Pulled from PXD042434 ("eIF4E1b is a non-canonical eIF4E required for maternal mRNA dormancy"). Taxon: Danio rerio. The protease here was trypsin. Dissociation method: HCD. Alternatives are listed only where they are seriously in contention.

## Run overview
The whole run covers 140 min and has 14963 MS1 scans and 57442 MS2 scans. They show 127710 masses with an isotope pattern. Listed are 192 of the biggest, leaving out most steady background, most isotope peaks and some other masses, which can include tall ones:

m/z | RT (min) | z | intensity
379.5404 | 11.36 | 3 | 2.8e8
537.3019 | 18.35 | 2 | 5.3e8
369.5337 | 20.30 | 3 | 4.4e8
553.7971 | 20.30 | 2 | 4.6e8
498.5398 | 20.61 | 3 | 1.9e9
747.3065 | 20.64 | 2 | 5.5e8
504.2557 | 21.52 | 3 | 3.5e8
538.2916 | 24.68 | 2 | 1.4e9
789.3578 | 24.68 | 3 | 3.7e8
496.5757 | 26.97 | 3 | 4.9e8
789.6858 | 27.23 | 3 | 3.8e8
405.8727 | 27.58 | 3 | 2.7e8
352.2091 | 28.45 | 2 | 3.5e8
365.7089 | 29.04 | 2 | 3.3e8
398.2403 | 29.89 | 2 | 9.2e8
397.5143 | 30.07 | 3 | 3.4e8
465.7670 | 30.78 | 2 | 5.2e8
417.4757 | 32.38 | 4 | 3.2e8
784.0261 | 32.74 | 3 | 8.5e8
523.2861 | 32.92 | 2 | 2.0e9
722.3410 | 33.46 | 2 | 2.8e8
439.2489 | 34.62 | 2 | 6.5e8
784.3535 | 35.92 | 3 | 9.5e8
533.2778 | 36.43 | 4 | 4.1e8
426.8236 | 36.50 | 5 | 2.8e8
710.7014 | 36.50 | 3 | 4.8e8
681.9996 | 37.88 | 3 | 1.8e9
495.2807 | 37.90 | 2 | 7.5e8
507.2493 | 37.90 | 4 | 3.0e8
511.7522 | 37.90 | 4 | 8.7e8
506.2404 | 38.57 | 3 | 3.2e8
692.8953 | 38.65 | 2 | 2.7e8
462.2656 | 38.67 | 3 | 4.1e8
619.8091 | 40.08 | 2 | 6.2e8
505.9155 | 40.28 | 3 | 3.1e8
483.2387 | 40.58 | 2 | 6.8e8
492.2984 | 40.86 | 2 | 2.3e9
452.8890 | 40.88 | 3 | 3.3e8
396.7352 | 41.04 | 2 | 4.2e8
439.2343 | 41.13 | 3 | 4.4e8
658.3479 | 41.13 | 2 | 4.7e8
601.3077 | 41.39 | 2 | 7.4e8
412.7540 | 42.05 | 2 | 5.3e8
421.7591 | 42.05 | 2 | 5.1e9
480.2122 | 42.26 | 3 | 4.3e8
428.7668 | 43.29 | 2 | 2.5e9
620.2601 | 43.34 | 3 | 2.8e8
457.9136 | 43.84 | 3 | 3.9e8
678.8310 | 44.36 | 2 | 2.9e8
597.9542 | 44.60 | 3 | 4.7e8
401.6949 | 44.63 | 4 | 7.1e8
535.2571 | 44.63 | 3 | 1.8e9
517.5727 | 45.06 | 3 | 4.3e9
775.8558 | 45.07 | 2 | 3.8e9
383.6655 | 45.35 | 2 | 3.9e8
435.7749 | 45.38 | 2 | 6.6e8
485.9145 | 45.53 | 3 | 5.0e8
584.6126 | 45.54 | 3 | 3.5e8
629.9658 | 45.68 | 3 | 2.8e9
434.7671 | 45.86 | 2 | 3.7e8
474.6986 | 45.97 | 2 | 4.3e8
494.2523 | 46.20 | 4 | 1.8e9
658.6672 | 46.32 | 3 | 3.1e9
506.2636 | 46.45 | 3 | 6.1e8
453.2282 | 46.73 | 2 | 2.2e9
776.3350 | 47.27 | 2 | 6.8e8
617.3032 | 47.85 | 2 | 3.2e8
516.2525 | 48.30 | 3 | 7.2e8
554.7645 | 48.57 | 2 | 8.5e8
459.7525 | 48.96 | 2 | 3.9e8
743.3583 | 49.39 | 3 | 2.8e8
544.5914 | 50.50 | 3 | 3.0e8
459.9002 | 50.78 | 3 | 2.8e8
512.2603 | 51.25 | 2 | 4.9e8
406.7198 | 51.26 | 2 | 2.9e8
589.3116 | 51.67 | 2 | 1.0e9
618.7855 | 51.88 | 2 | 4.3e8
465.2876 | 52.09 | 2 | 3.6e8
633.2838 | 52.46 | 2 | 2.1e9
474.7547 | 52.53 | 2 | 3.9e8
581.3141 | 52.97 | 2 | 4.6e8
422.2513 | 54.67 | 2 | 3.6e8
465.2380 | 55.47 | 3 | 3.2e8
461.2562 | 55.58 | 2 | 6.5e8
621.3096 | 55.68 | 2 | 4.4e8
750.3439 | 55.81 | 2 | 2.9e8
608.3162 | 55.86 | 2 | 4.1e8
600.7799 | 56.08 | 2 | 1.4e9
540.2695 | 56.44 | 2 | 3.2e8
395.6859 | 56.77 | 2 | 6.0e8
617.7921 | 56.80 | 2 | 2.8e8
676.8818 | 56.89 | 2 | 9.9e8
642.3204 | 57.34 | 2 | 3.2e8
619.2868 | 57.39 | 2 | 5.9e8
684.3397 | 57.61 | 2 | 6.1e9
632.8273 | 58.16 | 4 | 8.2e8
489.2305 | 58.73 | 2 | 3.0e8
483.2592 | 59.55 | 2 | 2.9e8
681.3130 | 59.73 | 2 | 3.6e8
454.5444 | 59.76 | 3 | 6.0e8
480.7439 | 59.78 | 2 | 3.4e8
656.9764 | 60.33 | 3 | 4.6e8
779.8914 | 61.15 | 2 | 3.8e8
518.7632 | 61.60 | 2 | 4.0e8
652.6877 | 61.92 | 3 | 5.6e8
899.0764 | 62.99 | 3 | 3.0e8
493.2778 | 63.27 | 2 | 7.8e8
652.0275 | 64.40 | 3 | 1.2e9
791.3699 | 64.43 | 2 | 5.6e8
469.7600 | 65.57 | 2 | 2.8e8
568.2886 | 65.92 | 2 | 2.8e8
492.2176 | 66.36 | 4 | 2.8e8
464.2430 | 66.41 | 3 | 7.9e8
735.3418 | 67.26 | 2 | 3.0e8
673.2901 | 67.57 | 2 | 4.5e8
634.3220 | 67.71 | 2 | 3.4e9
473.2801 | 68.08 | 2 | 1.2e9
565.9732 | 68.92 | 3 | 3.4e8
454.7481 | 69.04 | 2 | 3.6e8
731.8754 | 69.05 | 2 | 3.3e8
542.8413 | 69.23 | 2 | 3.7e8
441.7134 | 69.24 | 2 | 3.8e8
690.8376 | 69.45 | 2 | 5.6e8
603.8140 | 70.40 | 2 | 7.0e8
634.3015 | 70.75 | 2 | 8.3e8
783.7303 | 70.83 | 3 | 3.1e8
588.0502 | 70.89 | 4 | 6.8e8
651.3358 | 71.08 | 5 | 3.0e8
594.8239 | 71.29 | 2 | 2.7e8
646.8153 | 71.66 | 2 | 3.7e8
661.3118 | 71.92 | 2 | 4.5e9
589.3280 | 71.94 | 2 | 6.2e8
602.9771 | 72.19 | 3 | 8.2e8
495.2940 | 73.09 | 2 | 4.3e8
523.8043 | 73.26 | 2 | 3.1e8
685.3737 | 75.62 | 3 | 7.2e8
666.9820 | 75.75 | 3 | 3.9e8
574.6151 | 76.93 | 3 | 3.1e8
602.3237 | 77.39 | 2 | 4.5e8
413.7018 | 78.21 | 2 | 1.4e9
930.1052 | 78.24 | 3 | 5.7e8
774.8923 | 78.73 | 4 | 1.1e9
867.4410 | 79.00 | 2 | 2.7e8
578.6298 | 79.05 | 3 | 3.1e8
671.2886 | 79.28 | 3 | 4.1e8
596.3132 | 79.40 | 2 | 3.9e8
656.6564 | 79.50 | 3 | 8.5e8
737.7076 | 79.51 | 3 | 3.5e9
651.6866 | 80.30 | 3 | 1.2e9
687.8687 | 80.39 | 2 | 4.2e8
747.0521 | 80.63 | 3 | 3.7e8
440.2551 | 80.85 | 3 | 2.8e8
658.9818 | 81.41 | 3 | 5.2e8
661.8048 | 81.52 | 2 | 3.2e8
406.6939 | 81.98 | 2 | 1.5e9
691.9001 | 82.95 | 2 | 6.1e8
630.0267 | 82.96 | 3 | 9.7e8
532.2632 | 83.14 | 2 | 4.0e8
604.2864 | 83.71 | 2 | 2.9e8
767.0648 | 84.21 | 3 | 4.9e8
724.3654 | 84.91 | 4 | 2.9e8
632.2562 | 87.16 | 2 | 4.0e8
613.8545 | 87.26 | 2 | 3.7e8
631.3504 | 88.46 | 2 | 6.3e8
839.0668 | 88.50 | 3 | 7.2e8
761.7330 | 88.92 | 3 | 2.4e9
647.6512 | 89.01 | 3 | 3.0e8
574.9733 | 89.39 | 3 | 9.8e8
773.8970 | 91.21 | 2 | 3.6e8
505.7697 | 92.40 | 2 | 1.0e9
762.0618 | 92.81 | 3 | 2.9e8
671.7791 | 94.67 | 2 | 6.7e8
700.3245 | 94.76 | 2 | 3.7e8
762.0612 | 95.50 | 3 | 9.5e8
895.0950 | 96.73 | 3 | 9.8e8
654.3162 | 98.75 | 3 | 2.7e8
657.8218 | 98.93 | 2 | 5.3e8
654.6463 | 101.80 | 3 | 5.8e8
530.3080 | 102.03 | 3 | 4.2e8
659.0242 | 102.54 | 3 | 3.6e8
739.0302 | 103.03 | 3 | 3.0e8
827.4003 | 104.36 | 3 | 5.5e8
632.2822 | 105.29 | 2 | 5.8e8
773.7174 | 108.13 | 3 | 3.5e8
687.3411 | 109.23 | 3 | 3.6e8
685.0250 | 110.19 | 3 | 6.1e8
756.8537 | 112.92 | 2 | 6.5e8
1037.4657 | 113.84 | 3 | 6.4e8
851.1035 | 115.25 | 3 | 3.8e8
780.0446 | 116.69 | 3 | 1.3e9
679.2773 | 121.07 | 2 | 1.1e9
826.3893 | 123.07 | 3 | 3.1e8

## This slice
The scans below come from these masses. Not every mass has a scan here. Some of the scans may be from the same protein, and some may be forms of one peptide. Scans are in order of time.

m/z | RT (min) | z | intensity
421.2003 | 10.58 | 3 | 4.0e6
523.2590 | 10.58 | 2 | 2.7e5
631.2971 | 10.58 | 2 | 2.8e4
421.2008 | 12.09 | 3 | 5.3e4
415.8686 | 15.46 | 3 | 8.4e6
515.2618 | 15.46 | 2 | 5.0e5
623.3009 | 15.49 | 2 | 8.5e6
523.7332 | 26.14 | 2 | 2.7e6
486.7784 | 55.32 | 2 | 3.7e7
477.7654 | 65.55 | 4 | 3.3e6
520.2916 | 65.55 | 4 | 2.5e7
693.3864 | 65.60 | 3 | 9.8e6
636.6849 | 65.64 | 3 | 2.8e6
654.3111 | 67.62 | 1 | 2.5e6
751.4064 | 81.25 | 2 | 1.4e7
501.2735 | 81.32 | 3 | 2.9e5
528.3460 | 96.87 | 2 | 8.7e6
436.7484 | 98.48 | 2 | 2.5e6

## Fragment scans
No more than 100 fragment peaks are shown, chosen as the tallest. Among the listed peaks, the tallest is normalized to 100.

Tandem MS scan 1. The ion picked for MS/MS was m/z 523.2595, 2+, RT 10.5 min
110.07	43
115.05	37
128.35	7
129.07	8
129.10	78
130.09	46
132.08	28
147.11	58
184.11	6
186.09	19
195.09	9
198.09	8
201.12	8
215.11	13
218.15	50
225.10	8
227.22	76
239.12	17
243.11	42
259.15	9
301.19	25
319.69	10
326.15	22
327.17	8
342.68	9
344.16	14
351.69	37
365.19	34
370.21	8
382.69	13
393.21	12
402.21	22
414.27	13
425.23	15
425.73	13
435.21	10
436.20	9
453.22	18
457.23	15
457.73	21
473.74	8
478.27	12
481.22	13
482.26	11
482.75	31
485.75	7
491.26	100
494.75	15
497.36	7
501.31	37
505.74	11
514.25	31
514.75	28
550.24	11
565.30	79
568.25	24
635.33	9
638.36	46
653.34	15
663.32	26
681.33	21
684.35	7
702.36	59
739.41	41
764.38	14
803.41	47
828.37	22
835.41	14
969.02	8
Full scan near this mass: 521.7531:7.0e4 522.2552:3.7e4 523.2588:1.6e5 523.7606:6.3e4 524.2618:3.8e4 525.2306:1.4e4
Assignment: GGQTHSIM(ox)AK
Confidence: 0.99
Labelled peaks: 110.07 = imm H, 115.05 = b2, 129.10 = y1-18, 130.09 = y1-17, 147.11 = y1, 186.09 = internal GQ, 201.12 = y2-17, 215.11 = a3, 218.15 = y2, 225.10 = b3-18, 239.12 = internal TH, 243.11 = b3, 301.19 = y3-64, 319.69 = y6-64^2, 326.15 = b4-18, 342.68 = y6-18^2, 344.16 = b4, 351.69 = y6^2, 365.19 = y3, 370.21 = y7-64^2, 393.21 = y7-18^2, 402.21 = y7^2, 414.27 = y4-64, 453.22 = a5, 457.23 = y8-18^2, 457.73 = y8-17^2, 478.27 = y4, 481.22 = b5, 485.75 = y9-18^2, 491.26 = prec-64^2, 494.75 = y9^2, 501.31 = y5-64, 514.25 = prec-18^2, 514.75 = prec-17^2, 550.24 = b6-18, 565.30 = y5, 568.25 = b6, 638.36 = y6-64, 653.34 = a7, 663.32 = b7-18, 681.33 = b7, 684.35 = y6-18, 702.36 = y6, 739.41 = y7-64, 764.38 = b8-64, 803.41 = y7, 828.37 = b8, 835.41 = b9-64

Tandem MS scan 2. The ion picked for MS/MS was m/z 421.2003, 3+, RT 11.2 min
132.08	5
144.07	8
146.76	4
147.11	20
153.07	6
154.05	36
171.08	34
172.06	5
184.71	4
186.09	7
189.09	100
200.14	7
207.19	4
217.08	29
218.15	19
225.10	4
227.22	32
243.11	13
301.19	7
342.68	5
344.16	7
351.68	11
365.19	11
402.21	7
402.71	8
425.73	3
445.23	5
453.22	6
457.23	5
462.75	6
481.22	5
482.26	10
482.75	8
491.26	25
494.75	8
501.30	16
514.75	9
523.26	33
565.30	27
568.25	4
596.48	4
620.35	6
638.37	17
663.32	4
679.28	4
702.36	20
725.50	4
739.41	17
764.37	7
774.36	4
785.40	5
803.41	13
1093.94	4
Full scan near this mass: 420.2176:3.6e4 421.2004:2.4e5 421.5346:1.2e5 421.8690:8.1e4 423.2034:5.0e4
Against scan 1, this peptide measures about 216.07 Da heavier. The two peak together, so the shorter may have broken off the longer in the ion source. Recurring here: that scan's y2, y3, y5, y6, y6^2, y7, y7^2 and y9^2.
Assignment: SEGGQTHSIM(ox)AK
Confidence: 0.99
Labelled peaks: 147.11 = y1, 186.09 = internal GQ, 189.09 = a2, 200.14 = y2-18, 217.08 = b2, 218.15 = y2, 225.10 = internal HS, 243.11 = internal GGQ, 301.19 = y3-64, 342.68 = y6-18^2, 344.16 = internal GGQT, 351.68 = y6^2, 365.19 = y3, 402.21 = y7^2, 457.23 = y8-18^2, 462.75 = y9-64^2, 491.26 = y10-64^2, 494.75 = y9^2, 501.30 = y5-64, 514.75 = y10-17^2, 523.26 = y10^2, 565.30 = y5, 638.37 = y6-64, 679.28 = b7-18, 702.36 = y6, 739.41 = y7-64, 785.40 = y7-18, 803.41 = y7

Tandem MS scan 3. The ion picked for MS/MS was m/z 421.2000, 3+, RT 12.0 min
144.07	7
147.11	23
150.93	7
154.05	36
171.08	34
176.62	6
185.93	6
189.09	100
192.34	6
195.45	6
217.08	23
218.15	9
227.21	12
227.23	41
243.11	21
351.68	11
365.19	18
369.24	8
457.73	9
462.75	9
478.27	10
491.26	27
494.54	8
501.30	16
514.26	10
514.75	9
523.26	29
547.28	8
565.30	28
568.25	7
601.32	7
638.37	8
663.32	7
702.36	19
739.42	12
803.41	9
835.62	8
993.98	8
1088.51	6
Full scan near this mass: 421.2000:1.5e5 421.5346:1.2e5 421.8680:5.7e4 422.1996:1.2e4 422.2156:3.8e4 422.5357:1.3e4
The same precursor as scan 2. Shared peaks include that scan's y1, y2, y3, y5, y6, y6^2, y7 and y10^2.
Assignment: SEGGQTHSIM(ox)AK
Confidence: 0.99
Labelled peaks: 147.11 = y1, 189.09 = a2, 217.08 = b2, 218.15 = y2, 243.11 = internal GGQ, 351.68 = y6^2, 365.19 = y3, 457.73 = y8-17^2, 478.27 = y4, 491.26 = y10-64^2, 501.30 = y5-64, 514.26 = y10-18^2, 514.75 = y10-17^2, 523.26 = y10^2, 565.30 = y5, 638.37 = y6-64, 702.36 = y6, 739.42 = y7-64, 803.41 = y7

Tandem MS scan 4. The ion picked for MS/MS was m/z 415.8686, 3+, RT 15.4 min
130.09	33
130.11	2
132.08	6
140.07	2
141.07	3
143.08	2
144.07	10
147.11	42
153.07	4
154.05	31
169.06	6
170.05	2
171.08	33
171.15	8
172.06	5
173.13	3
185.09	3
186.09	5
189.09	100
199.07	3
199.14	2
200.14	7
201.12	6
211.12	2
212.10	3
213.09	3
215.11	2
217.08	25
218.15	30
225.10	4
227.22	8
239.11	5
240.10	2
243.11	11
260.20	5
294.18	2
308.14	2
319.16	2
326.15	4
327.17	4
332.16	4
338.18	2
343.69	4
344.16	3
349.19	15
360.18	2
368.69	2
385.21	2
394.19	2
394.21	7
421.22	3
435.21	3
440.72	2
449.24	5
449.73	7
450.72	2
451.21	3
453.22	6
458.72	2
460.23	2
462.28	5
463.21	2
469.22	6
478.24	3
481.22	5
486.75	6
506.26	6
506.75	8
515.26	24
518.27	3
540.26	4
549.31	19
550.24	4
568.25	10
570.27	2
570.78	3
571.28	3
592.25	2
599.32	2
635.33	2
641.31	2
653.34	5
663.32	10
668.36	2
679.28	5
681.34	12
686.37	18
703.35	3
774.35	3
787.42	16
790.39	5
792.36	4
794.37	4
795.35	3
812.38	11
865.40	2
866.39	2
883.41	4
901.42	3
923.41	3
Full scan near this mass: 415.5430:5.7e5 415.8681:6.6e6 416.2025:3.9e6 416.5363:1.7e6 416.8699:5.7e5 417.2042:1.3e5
Compared with scan 3, the neutral mass is about 15.99 Da lighter. Recurring here: that scan's b2, y1 and y2. Moved by the same mass, divided by the ion's charge: that scan's y3 to 349.19, y4 to 462.28, y5 to 549.31, y6 to 686.37, y6^2 to 343.69.
Assignment: SEGGQTHSIMAK
Confidence: 0.99
Labelled peaks: 130.09 = y1-17, 147.11 = y1, 186.09 = internal GQ, 189.09 = a2, 199.07 = b2-18, 200.14 = y2-18, 201.12 = y2-17, 211.12 = internal TH-28, 217.08 = b2, 218.15 = y2, 225.10 = internal HS, 239.11 = internal TH, 243.11 = internal GGQ, 308.14 = internal THS-18, 326.15 = internal THS, 332.16 = y3-17, 338.18 = internal HSI, 343.69 = y6^2, 344.16 = internal GGQT, 349.19 = y3, 385.21 = y7-18^2, 394.21 = y7^2, 449.24 = y8-18^2, 449.73 = y8-17^2, 462.28 = y4, 469.22 = internal HSIM, 478.24 = y9-17^2, 486.75 = y9^2, 506.26 = y10-18^2, 506.75 = y10-17^2, 515.26 = y10^2, 549.31 = y5, 550.24 = b11^2, 570.78 = y11-18^2, 571.28 = y11-18^2 13C, 668.36 = y6-18, 679.28 = b7-18, 686.37 = y6, 787.42 = y7

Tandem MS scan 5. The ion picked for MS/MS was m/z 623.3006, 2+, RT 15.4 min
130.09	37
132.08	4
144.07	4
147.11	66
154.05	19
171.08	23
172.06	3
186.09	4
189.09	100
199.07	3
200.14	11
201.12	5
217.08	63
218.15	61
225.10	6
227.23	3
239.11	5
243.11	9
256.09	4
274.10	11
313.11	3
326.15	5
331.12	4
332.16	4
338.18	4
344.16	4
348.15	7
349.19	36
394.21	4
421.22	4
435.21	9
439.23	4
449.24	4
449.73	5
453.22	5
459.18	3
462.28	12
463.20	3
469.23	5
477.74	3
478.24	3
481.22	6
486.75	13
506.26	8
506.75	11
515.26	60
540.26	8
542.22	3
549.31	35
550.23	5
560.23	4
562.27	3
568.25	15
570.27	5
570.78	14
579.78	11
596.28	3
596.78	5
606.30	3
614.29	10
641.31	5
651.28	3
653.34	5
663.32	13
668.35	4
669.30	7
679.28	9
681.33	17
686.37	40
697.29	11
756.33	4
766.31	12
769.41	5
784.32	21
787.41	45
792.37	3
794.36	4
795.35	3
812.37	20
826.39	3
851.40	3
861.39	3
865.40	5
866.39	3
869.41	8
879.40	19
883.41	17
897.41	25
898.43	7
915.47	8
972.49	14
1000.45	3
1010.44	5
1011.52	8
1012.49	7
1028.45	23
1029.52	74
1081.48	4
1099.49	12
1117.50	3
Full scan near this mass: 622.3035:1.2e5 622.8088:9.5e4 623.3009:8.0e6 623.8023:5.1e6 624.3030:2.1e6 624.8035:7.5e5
The same neutral mass as scan 4, at another charge and at about the same time. The peaks in common include scan 4's y3, y4, y5, y6, y7, y7^2, y9^2 and y10^2.
Assignment: SEGGQTHSIMAK
Confidence: 0.99
Labelled peaks: 130.09 = y1-17, 147.11 = y1, 186.09 = internal GQ, 189.09 = a2, 199.07 = b2-18, 200.14 = y2-18, 201.12 = y2-17, 217.08 = b2, 218.15 = y2, 225.10 = internal HS, 239.11 = internal TH, 243.11 = internal GGQ, 256.09 = b3-18, 274.10 = b3, 313.11 = b4-18, 326.15 = internal THS, 331.12 = b4, 332.16 = y3-17, 338.18 = internal HSI, 344.16 = internal GGQT, 349.19 = y3, 394.21 = y7^2, 439.23 = internal THSI, 449.24 = y8-18^2, 449.73 = y8-17^2, 459.18 = b5, 462.28 = y4, 469.23 = internal HSIM, 477.74 = y9-18^2, 478.24 = y9-17^2, 486.75 = y9^2, 506.26 = y10-18^2, 506.75 = y10-17^2, 515.26 = y10^2, 542.22 = b6-18, 549.31 = y5, 560.23 = b6, 570.78 = y11-18^2, 579.78 = y11^2, 614.29 = prec-18^2, 668.35 = y6-18, 669.30 = a7, 679.28 = b7-18, 686.37 = y6, 697.29 = b7, 756.33 = a8, 766.31 = b8-18, 769.41 = y7-18, 784.32 = b8, 787.41 = y7, 869.41 = a9, 879.40 = b9-18, 897.41 = b9, 915.47 = y8, 972.49 = y9, 1000.45 = a10, 1010.44 = b10-18, 1012.49 = y10-17, 1028.45 = b10, 1029.52 = y10, 1081.48 = b11-18, 1099.49 = b11

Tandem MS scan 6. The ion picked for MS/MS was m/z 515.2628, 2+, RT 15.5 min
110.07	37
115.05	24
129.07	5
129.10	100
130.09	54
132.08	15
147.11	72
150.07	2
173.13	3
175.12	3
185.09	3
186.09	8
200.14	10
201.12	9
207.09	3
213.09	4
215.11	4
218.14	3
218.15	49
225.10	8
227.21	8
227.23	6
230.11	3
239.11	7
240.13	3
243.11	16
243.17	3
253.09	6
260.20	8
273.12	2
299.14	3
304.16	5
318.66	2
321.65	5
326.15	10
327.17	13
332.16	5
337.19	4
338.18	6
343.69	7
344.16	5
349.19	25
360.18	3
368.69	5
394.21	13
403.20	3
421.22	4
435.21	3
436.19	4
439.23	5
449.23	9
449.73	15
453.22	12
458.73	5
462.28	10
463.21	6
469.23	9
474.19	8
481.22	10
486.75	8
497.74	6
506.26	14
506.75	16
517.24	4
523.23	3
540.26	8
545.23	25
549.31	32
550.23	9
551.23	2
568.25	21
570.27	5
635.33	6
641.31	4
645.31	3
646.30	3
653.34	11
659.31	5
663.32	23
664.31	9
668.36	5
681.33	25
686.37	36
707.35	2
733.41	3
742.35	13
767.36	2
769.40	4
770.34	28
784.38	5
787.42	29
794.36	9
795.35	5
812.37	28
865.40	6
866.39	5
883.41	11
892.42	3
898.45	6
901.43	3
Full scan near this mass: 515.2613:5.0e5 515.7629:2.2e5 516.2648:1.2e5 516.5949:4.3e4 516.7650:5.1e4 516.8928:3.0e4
Against scan 1, the neutral mass is about 15.99 Da lighter. Shared peaks include scan 1's b2, b3, b4, b5, b6, b7, y1 and y2. Moved by the same mass: that scan's b8 to 812.37, y3 to 349.19, y4 to 462.28, y5 to 549.31, y6 to 686.37.
Assignment: GGQTHSIMAK
Confidence: 0.99
Labelled peaks: 110.07 = imm H, 115.05 = b2, 129.10 = y1-18, 130.09 = y1-17, 147.11 = y1, 186.09 = internal GQ, 200.14 = y2-18, 201.12 = y2-17, 215.11 = a3, 218.15 = y2, 225.10 = b3-18, 230.11 = internal QT, 239.11 = internal TH, 243.11 = b3, 326.15 = b4-18, 332.16 = y3-17, 338.18 = internal HSI, 343.69 = y6^2, 344.16 = b4, 349.19 = y3, 394.21 = y7^2, 403.20 = internal SIMA, 439.23 = internal THSI, 449.23 = y8-18^2, 449.73 = y8-17^2, 453.22 = a5, 462.28 = y4, 463.21 = b5-18, 469.23 = internal HSIM, 481.22 = b5, 486.75 = y9^2, 506.26 = prec-18^2, 506.75 = prec-17^2, 540.26 = a6, 549.31 = y5, 550.23 = b6-18, 568.25 = b6, 653.34 = a7, 663.32 = b7-18, 664.31 = b7-17, 668.36 = y6-18, 681.33 = b7, 686.37 = y6, 769.40 = y7-18, 784.38 = a8, 787.42 = y7, 794.36 = b8-18, 795.35 = b8-17, 812.37 = b8, 865.40 = b9-18, 866.39 = b9-17, 883.41 = b9, 898.45 = y8-17

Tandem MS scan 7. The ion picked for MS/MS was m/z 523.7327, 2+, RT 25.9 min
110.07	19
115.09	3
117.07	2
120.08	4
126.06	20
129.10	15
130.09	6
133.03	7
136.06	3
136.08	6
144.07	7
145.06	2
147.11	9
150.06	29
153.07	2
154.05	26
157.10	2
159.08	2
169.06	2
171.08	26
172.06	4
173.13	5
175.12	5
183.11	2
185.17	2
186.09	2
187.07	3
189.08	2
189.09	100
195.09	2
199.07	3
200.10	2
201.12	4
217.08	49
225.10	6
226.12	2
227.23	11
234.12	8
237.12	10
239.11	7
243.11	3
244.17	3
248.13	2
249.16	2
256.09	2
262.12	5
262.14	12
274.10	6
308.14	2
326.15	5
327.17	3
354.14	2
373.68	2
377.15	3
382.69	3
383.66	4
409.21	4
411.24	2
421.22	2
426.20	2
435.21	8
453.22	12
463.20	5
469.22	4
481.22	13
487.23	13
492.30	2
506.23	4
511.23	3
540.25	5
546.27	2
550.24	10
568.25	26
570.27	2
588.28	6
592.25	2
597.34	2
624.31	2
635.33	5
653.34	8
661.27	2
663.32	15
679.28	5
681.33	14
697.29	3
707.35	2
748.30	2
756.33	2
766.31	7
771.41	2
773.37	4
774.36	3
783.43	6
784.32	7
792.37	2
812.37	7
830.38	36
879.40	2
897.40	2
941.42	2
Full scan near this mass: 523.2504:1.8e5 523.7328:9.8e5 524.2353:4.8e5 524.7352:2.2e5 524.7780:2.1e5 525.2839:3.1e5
Against scan 4, this peptide measures about 199.13 Da lighter. Recurring here: scan 4's b2. Shifted by that mass: that scan's y3 to 150.06 (y1 here), y6 to 487.23 (y4 here), y7 to 588.28 (y5 here).
Assignment: SEGGQTHSIM
Confidence: 0.99
Labelled peaks: 110.07 = imm H, 150.06 = y1, 159.08 = internal EG-28, 169.06 = internal EG-18, 173.13 = internal SI-28, 183.11 = internal SI-18, 186.09 = internal GQ, 187.07 = internal EG, 189.09 = a2, 199.07 = b2-18, 201.12 = internal SI, 217.08 = b2, 225.10 = internal HS, 239.11 = internal TH, 243.11 = internal GGQ, 256.09 = b3-18, 274.10 = b3, 308.14 = internal THS-18, 326.15 = internal THS, 383.66 = b8-18^2, 469.22 = y4-18, 487.23 = y4, 570.27 = y5-18, 588.28 = y5, 679.28 = b7-18, 697.29 = b7, 756.33 = y7-17, 766.31 = b8-18, 773.37 = y7, 784.32 = b8, 812.37 = y8-18, 830.38 = y8, 879.40 = b9-18, 897.40 = b9, 941.42 = y9-18

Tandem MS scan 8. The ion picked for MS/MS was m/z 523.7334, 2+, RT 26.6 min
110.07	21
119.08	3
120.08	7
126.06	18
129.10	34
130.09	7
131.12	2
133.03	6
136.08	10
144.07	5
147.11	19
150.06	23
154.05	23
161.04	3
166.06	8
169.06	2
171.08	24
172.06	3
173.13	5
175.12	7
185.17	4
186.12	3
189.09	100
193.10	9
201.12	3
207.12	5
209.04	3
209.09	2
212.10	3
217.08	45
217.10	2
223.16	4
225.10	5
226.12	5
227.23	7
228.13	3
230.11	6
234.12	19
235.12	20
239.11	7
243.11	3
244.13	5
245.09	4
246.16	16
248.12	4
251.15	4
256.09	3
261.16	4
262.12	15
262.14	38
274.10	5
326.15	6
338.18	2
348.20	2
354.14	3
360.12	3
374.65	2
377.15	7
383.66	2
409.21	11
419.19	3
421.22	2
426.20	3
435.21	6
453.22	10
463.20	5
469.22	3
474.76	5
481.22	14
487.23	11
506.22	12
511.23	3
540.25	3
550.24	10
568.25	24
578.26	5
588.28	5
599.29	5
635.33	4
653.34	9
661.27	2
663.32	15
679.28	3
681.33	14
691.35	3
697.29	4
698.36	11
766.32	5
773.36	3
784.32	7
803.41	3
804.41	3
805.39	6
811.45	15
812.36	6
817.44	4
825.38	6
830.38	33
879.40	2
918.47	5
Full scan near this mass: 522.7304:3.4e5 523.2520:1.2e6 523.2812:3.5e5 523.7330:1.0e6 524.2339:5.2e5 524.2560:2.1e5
Same precursor as scan 7. Shared peaks include that scan's b3, b7, b8, y1, y4, y5, y7 and y8.
Assignment: SEGGQTHSIM
Confidence: 0.99
Labelled peaks: 110.07 = imm H, 150.06 = y1, 189.09 = a2, 217.08 = b2, 243.11 = internal GGQ, 256.09 = b3-18, 274.10 = b3, 326.15 = internal THS, 338.18 = internal HSI, 383.66 = b8-18^2, 469.22 = y4-18, 487.23 = y4, 588.28 = y5, 679.28 = b7-18, 697.29 = b7, 766.32 = b8-18, 773.36 = y7, 784.32 = b8, 830.38 = y8, 879.40 = b9-18

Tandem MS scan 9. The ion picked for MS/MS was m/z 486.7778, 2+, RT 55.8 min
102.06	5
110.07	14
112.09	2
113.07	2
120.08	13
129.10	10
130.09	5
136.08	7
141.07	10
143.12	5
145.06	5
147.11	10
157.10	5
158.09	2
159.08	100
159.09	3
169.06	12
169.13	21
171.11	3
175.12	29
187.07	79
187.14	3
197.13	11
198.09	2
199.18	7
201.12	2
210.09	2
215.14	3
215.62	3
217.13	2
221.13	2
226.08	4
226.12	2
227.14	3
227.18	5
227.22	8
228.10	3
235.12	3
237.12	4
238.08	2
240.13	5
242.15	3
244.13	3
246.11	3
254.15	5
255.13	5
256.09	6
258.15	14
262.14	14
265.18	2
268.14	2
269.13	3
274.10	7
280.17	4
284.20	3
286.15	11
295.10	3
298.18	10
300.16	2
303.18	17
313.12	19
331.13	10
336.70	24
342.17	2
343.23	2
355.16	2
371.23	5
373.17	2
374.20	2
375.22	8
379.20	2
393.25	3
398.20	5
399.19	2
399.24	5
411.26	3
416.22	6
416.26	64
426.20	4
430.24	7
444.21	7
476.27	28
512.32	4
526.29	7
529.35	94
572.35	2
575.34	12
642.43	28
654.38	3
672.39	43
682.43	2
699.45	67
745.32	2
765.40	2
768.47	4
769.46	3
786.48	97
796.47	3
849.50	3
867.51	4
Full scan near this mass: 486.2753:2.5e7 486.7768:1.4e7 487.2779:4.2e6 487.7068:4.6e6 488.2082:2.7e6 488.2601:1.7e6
Assignment: N(deam)ASGLIIQR
Confidence: 0.99
Labelled peaks: 112.09 = imm R-17, 143.12 = internal GL-28, 145.06 = internal SG, 158.09 = y1-17, 159.08 = a2, 169.06 = b2-18, 171.11 = internal GL, 175.12 = y1, 187.07 = b2, 199.18 = internal LI-28, 227.18 = internal LI, 240.13 = internal SGL-18, 242.15 = internal IQ, 246.11 = a3, 256.09 = b3-18, 258.15 = internal SGL, 265.18 = y4^2, 274.10 = b3, 284.20 = internal GLI, 286.15 = y2-17, 303.18 = y2, 313.12 = b4-18, 331.13 = b4, 371.23 = internal SGLI, 399.24 = y3-17, 416.22 = a5, 416.26 = y3, 426.20 = b5-18, 444.21 = b5, 512.32 = y4-17, 529.35 = y4, 642.43 = y5, 682.43 = y6-17, 699.45 = y6, 768.47 = y7-18, 769.46 = y7-17, 786.48 = y7

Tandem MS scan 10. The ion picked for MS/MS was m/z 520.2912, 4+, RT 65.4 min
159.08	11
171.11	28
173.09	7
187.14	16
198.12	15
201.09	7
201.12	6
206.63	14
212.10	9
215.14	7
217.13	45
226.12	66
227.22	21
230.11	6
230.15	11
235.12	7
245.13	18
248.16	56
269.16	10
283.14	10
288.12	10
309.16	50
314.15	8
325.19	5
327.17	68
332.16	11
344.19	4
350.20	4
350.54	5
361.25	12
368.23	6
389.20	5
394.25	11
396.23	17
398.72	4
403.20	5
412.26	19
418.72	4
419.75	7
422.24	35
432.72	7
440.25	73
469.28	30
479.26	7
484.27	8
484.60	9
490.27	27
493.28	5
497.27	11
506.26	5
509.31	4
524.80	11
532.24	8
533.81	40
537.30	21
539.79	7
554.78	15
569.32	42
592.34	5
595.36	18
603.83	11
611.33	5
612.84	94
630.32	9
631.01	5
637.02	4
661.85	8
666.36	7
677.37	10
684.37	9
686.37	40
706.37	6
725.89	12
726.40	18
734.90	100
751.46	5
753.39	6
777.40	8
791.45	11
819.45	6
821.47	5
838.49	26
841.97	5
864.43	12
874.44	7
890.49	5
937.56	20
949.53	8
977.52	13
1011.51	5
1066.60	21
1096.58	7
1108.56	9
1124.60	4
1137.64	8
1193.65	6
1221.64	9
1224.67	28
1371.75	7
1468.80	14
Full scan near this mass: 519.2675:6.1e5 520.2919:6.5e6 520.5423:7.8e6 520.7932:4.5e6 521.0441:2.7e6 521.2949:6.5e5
Assignment: GLPQTIPFSAEVSRPHITK
Confidence: 0.99
Labelled peaks: 159.08 = internal SA, 171.11 = b2, 173.09 = internal AE-28, 187.14 = internal TI-28, 198.12 = internal PQ-28, 201.09 = internal AE, 212.10 = internal QT-18, 215.14 = internal TI, 217.13 = internal PF-28, 226.12 = internal PQ, 230.11 = internal QT, 230.15 = y2-18, 235.12 = internal PH, 245.13 = internal PF, 248.16 = y2, 288.12 = internal SAE, 309.16 = internal PQT-18, 314.15 = internal PFS-18, 327.17 = internal PQT, 332.16 = internal PFS, 361.25 = y3, 368.23 = a4, 396.23 = b4, 403.20 = internal PFSA, 419.75 = y7^2, 440.25 = internal LPQT, 469.28 = y8^2, 479.26 = b5-18, 490.27 = y13^3, 497.27 = b5, 524.80 = y9-18^2, 532.24 = internal PFSAE, 533.81 = y9^2, 537.30 = internal PQTIP, 569.32 = y10^2, 592.34 = b6-18, 595.36 = y5, 603.83 = y11-18^2, 612.84 = y11^2, 677.37 = y12-18^2, 684.37 = internal PQTIPF, 686.37 = y12^2, 725.89 = y13-18^2, 726.40 = y13-18^2 13C, 734.90 = y13^2, 751.46 = y6, 791.45 = y14^2, 838.49 = y7, 841.97 = y15^2, 937.56 = y8, 1066.60 = y9, 1137.64 = y10, 1224.67 = y11, 1371.75 = y12, 1468.80 = y13

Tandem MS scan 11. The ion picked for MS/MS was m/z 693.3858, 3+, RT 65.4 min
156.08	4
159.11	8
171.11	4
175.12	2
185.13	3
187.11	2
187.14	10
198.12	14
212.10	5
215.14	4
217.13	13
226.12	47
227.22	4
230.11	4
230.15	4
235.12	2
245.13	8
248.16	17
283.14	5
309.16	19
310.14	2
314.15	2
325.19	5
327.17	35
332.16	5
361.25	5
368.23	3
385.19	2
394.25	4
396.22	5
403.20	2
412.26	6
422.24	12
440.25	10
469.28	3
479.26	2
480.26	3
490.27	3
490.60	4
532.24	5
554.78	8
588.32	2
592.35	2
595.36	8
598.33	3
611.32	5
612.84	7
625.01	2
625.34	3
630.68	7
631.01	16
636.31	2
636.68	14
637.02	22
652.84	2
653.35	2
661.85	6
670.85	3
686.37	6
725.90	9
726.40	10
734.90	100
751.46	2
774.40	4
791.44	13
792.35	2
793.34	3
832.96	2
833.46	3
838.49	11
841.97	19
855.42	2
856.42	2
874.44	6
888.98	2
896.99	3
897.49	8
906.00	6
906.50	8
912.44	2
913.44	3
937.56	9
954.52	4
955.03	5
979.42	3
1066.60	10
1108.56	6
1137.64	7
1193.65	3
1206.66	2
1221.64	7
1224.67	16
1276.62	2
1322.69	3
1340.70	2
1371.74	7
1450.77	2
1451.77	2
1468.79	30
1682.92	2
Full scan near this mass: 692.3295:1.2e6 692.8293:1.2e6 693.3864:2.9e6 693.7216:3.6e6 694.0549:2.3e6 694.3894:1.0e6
Same neutral mass as scan 10, at another charge and at about the same time. The peaks in common include that scan's y11, y11^2, y12, y12^2, y13, y13^2, y14^2 and y15^2.
Assignment: GLPQTIPFSAEVSRPHITK
Confidence: 0.99
Labelled peaks: 159.11 = internal VS-28, 171.11 = b2, 187.11 = internal VS, 187.14 = internal TI-28, 198.12 = internal PQ-28, 212.10 = internal QT-18, 215.14 = internal TI, 217.13 = internal PF-28, 226.12 = internal PQ, 230.11 = internal QT, 230.15 = y2-18, 235.12 = internal PH, 245.13 = internal PF, 248.16 = y2, 309.16 = internal PQT-18, 314.15 = internal PFS-18, 327.17 = internal PQT, 332.16 = internal PFS, 361.25 = y3, 368.23 = a4, 396.22 = b4, 403.20 = internal PFSA, 440.25 = internal LPQT, 469.28 = y8^2, 479.26 = b5-18, 532.24 = internal PFSAE, 592.35 = b6-18, 595.36 = y5, 612.84 = y11^2, 636.68 = y17^3, 637.02 = y17^3 13C, 686.37 = y12^2, 725.90 = y13-18^2, 726.40 = y13-18^2 13C, 734.90 = y13^2, 751.46 = y6, 791.44 = y14^2, 832.96 = y15-18^2, 833.46 = y15-17^2, 838.49 = y7, 841.97 = y15^2, 896.99 = y16-18^2, 897.49 = y16-17^2, 906.00 = y16^2, 906.50 = y16^2 13C, 937.56 = y8, 954.52 = y17^2, 955.03 = y17^2 13C, 1066.60 = y9, 1137.64 = y10, 1206.66 = y11-18, 1224.67 = y11, 1371.74 = y12, 1450.77 = y13-18, 1451.77 = y13-17, 1468.79 = y13, 1682.92 = y15

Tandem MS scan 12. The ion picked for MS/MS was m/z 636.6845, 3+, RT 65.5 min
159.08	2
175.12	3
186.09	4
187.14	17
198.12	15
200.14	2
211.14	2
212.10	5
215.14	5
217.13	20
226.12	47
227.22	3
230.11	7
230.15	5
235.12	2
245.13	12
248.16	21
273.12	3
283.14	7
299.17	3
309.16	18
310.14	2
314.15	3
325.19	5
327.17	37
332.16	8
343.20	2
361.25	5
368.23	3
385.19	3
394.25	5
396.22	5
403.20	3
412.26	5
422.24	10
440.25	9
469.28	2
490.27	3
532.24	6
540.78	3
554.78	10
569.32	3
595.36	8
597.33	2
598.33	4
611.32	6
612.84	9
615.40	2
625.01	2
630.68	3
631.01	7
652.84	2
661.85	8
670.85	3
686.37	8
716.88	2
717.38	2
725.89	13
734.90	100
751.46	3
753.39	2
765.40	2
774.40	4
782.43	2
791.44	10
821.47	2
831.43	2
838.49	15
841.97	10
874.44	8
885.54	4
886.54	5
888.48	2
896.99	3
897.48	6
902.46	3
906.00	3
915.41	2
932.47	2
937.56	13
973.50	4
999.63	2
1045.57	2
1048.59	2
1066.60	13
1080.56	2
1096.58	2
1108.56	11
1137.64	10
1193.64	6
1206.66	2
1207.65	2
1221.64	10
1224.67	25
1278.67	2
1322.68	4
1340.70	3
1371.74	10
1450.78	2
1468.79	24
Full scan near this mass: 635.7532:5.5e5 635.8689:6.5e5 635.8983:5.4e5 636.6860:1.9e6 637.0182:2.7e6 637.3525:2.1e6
Compared with scan 11, the neutral mass is about 170.10 Da lighter. The peaks in common include that scan's y11^2, y12, y12^2, y13, y13^2, y14^2, y15^2 and y16^2. Moved by the same mass: that scan's b4 to 226.12 (b2 here).
Assignment: PQTIPFSAEVSRPHITK
Confidence: 0.99
Labelled peaks: 159.08 = internal SA, 187.14 = internal TI-28, 198.12 = a2, 211.14 = internal IP, 212.10 = internal QT-18, 215.14 = internal TI, 217.13 = internal PF-28, 226.12 = b2, 230.11 = internal QT, 230.15 = y2-18, 235.12 = internal PH, 245.13 = internal PF, 248.16 = y2, 299.17 = a3, 309.16 = b3-18, 310.14 = b3-17, 314.15 = internal PFS-18, 325.19 = internal QTI-18, 327.17 = b3, 332.16 = internal PFS, 343.20 = internal QTI, 361.25 = y3, 403.20 = internal PFSA, 412.26 = a4, 422.24 = b4-18, 440.25 = b4, 469.28 = y8^2, 532.24 = internal PFSAE, 569.32 = y10^2, 595.36 = y5, 612.84 = y11^2, 630.68 = prec-18^3, 631.01 = prec-17^3, 686.37 = y12^2, 725.89 = y13-18^2, 734.90 = y13^2, 751.46 = y6, 753.39 = b7-18, 765.40 = b14-18^2, 774.40 = b14^2, 782.43 = y14-18^2, 791.44 = y14^2, 821.47 = y7-17, 838.49 = y7, 841.97 = y15^2, 896.99 = y16-18^2, 897.48 = y16-17^2, 906.00 = y16^2, 937.56 = y8, 1048.59 = y9-18, 1066.60 = y9, 1137.64 = y10, 1206.66 = y11-18, 1207.65 = y11-17, 1224.67 = y11, 1371.74 = y12, 1450.78 = y13-18, 1468.79 = y13

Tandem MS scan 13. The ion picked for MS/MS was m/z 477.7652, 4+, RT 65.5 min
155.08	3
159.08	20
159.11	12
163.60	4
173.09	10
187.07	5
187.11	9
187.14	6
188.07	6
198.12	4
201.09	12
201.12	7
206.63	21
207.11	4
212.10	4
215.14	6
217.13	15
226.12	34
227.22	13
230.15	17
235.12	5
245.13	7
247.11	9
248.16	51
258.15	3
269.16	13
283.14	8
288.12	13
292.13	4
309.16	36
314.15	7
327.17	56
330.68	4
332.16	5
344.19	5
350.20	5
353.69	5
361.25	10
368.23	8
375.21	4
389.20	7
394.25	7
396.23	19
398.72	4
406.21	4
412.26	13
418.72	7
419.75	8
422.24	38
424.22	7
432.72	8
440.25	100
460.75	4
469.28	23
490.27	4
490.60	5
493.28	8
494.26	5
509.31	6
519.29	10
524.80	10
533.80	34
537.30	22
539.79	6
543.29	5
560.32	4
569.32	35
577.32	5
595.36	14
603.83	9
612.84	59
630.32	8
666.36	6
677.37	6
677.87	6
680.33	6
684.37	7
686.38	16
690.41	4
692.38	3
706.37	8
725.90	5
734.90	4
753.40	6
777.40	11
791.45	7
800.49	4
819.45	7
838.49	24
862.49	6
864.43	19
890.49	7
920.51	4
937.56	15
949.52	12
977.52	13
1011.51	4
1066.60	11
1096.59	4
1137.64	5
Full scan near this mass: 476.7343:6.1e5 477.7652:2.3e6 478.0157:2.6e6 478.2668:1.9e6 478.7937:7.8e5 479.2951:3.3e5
The same neutral mass as scan 12, at another charge and at about the same time. The peaks in common include that scan's y8, y8^2, y9, y10, y10^2, y11^2, y12^2 and y13^2.
Assignment: PQTIPFSAEVSRPHITK
Confidence: 0.99
Labelled peaks: 159.08 = internal SA, 159.11 = internal VS-28, 173.09 = internal AE-28, 187.11 = internal VS, 187.14 = internal TI-28, 198.12 = a2, 201.09 = internal AE, 215.14 = internal TI, 217.13 = internal PF-28, 226.12 = b2, 230.15 = y2-18, 235.12 = internal PH, 245.13 = internal PF, 248.16 = y2, 288.12 = internal SAE, 309.16 = b3-18, 314.15 = internal PFS-18, 327.17 = b3, 332.16 = internal PFS, 361.25 = y3, 396.23 = y14^4, 412.26 = a4, 419.75 = y7^2, 422.24 = b4-18, 440.25 = b4, 469.28 = y8^2, 490.27 = y13^3, 490.60 = y13^3 13C, 509.31 = a5, 519.29 = b5-18, 524.80 = y9-18^2, 533.80 = y9^2, 537.30 = b5, 560.32 = y10-18^2, 569.32 = y10^2, 595.36 = y5, 603.83 = y11-18^2, 612.84 = y11^2, 666.36 = b6-18, 677.37 = y12-18^2, 677.87 = y12-18^2 13C, 684.37 = b6, 686.38 = y12^2, 725.90 = y13-18^2, 734.90 = y13^2, 753.40 = b7-18, 838.49 = y7, 937.56 = y8, 1066.60 = y9, 1137.64 = y10

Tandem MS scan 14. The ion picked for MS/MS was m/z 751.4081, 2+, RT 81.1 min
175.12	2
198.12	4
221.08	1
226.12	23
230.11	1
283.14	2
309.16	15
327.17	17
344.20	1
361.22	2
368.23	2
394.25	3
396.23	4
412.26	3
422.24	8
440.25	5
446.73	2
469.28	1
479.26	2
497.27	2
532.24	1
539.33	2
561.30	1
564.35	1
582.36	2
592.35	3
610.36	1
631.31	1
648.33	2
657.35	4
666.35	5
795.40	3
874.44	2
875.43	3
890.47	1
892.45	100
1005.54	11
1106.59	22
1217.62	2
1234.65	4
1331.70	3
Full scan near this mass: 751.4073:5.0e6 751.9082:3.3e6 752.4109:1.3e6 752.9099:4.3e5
Compared with scan 11, the neutral mass is about 576.33 Da lighter. Shared peaks include scan 11's b4. Moved by the same mass: that scan's y8 to 361.22 (y3 here), y10 to 561.30 (y5 here), y11 to 648.33 (y6 here), y12 to 795.40 (y7 here), y13 to 892.45 (y8 here).
Assignment: GLPQTIPFSAEVSR
Confidence: 0.99
Labelled peaks: 175.12 = y1, 198.12 = internal PQ-28, 226.12 = internal PQ, 230.11 = internal QT, 309.16 = internal PQT-18, 327.17 = internal PQT, 344.20 = y3-17, 361.22 = y3, 368.23 = a4, 396.23 = b4, 440.25 = internal LPQT, 446.73 = y8^2, 469.28 = a5, 479.26 = b5-18, 497.27 = b5, 532.24 = internal PFSAE, 561.30 = y5, 582.36 = a6, 592.35 = b6-18, 610.36 = b6, 631.31 = y6-17, 648.33 = y6, 657.35 = y12-18^2, 666.35 = y12^2, 795.40 = y7, 874.44 = y8-18, 875.43 = y8-17, 892.45 = y8, 1005.54 = y9, 1106.59 = y10, 1217.62 = y11-17, 1234.65 = y11, 1331.70 = y12

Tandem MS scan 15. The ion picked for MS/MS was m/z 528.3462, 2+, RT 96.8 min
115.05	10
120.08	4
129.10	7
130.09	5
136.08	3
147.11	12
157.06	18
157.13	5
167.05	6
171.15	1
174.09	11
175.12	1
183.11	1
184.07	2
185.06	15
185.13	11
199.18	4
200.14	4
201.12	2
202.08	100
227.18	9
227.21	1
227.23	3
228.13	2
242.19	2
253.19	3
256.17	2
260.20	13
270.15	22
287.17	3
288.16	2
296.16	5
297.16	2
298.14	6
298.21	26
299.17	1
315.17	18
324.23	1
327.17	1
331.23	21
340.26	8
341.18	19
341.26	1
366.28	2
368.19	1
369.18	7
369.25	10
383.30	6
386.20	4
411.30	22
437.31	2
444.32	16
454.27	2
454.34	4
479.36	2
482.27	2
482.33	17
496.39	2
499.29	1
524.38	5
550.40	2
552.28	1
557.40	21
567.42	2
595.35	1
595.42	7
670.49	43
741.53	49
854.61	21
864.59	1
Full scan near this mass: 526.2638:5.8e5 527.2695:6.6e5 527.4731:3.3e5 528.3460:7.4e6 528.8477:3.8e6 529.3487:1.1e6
Assignment: SNLALLLALK
Confidence: 0.99
Labelled peaks: 129.10 = y1-18, 130.09 = y1-17, 147.11 = y1, 157.13 = internal LA-28, 174.09 = a2, 184.07 = b2-18, 185.06 = b2-17, 185.13 = internal LA, 199.18 = internal LL-28, 200.14 = internal NL-28, 202.08 = b2, 227.18 = internal LL, 228.13 = internal NL, 242.19 = y2-18, 260.20 = y2, 287.17 = a3, 297.16 = b3-18, 298.14 = b3-17, 298.21 = internal LAL, 299.17 = internal NLA, 315.17 = b3, 331.23 = y3, 340.26 = internal LLL, 368.19 = b4-18, 369.18 = b4-17, 386.20 = b4, 411.30 = internal LALL, 444.32 = y4, 499.29 = b5, 557.40 = y5, 595.35 = b6-17, 670.49 = y6, 741.53 = y7, 854.61 = y8

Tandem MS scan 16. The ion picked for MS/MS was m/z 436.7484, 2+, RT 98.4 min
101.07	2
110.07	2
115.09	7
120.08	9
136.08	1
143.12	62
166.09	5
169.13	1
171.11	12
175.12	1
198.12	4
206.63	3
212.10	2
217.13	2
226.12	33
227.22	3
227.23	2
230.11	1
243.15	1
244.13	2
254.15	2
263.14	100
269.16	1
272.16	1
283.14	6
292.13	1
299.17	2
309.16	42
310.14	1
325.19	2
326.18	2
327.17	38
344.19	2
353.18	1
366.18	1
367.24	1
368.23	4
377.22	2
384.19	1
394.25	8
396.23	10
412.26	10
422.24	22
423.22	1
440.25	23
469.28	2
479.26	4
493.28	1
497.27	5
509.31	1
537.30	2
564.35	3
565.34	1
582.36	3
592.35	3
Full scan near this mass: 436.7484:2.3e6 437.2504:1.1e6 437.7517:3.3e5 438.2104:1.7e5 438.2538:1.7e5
Compared with scan 14, this peptide measures about 629.32 Da lighter. Recurring here: scan 14's b4 and b5. Shifted by that mass: that scan's y7 to 166.09 (y1 here), y8 to 263.14 (y2 here).
Assignment: GLPQTIPF
Confidence: 0.98
Labelled peaks: 101.07 = imm Q, 120.08 = imm F, 143.12 = a2, 166.09 = y1, 171.11 = b2, 198.12 = internal PQ-28, 212.10 = internal QT-18, 226.12 = internal PQ, 230.11 = internal QT, 263.14 = y2, 309.16 = internal PQT-18, 327.17 = internal PQT, 368.23 = a4, 396.23 = b4, 440.25 = internal LPQT, 469.28 = a5, 479.26 = b5-18, 497.27 = b5, 537.30 = internal PQTIP, 592.35 = b6-18

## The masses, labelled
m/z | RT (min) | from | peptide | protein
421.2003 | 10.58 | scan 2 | SEGGQTHSIM(ox)AK | Uncharacterized protein (A0AC58IMU3)
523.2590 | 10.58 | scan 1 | GGQTHSIM(ox)AK | Uncharacterized protein (A0AC58IMU3)
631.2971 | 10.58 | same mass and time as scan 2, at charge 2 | SEGGQTHSIM(ox)AK | Uncharacterized protein (A0AC58IMU3)
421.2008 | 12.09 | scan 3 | SEGGQTHSIM(ox)AK | Uncharacterized protein (A0AC58IMU3)
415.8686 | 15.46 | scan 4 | SEGGQTHSIMAK | Uncharacterized protein (A0AC58IMU3)
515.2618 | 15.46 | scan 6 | GGQTHSIMAK | Uncharacterized protein (A0AC58IMU3)
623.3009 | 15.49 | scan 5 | SEGGQTHSIMAK | Uncharacterized protein (A0AC58IMU3)
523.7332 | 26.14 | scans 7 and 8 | SEGGQTHSIM | Uncharacterized protein (A0AC58IMU3)
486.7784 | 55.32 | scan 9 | N(deam)ASGLIIQR | Uncharacterized protein (A0AC58IMU3)
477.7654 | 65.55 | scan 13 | PQTIPFSAEVSRPHITK | Uncharacterized protein (A0AC58IMU3)
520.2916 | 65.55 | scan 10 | GLPQTIPFSAEVSRPHITK | Uncharacterized protein (A0AC58IMU3)
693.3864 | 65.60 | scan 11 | GLPQTIPFSAEVSRPHITK | Uncharacterized protein (A0AC58IMU3)
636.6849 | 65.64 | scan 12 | PQTIPFSAEVSRPHITK | Uncharacterized protein (A0AC58IMU3)
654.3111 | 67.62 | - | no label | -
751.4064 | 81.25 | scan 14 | GLPQTIPFSAEVSR | Uncharacterized protein (A0AC58IMU3)
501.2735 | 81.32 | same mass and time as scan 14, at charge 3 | GLPQTIPFSAEVSR | Uncharacterized protein (A0AC58IMU3)
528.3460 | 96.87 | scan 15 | SNLALLLALK | Uncharacterized protein (A0AC58IMU3)
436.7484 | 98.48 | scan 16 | GLPQTIPF | Uncharacterized protein (A0AC58IMU3)

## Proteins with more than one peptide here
- Scans 1, 2, 3, 4, 5, 6, 7, 8, 9, 10, 11, 12, 13, 14, 15 and 16: 9 peptides of Uncharacterized protein (LOC108179134, A0AC58IMU3). These scans cover residues 41-71 and 75-93 of its 2209 residues.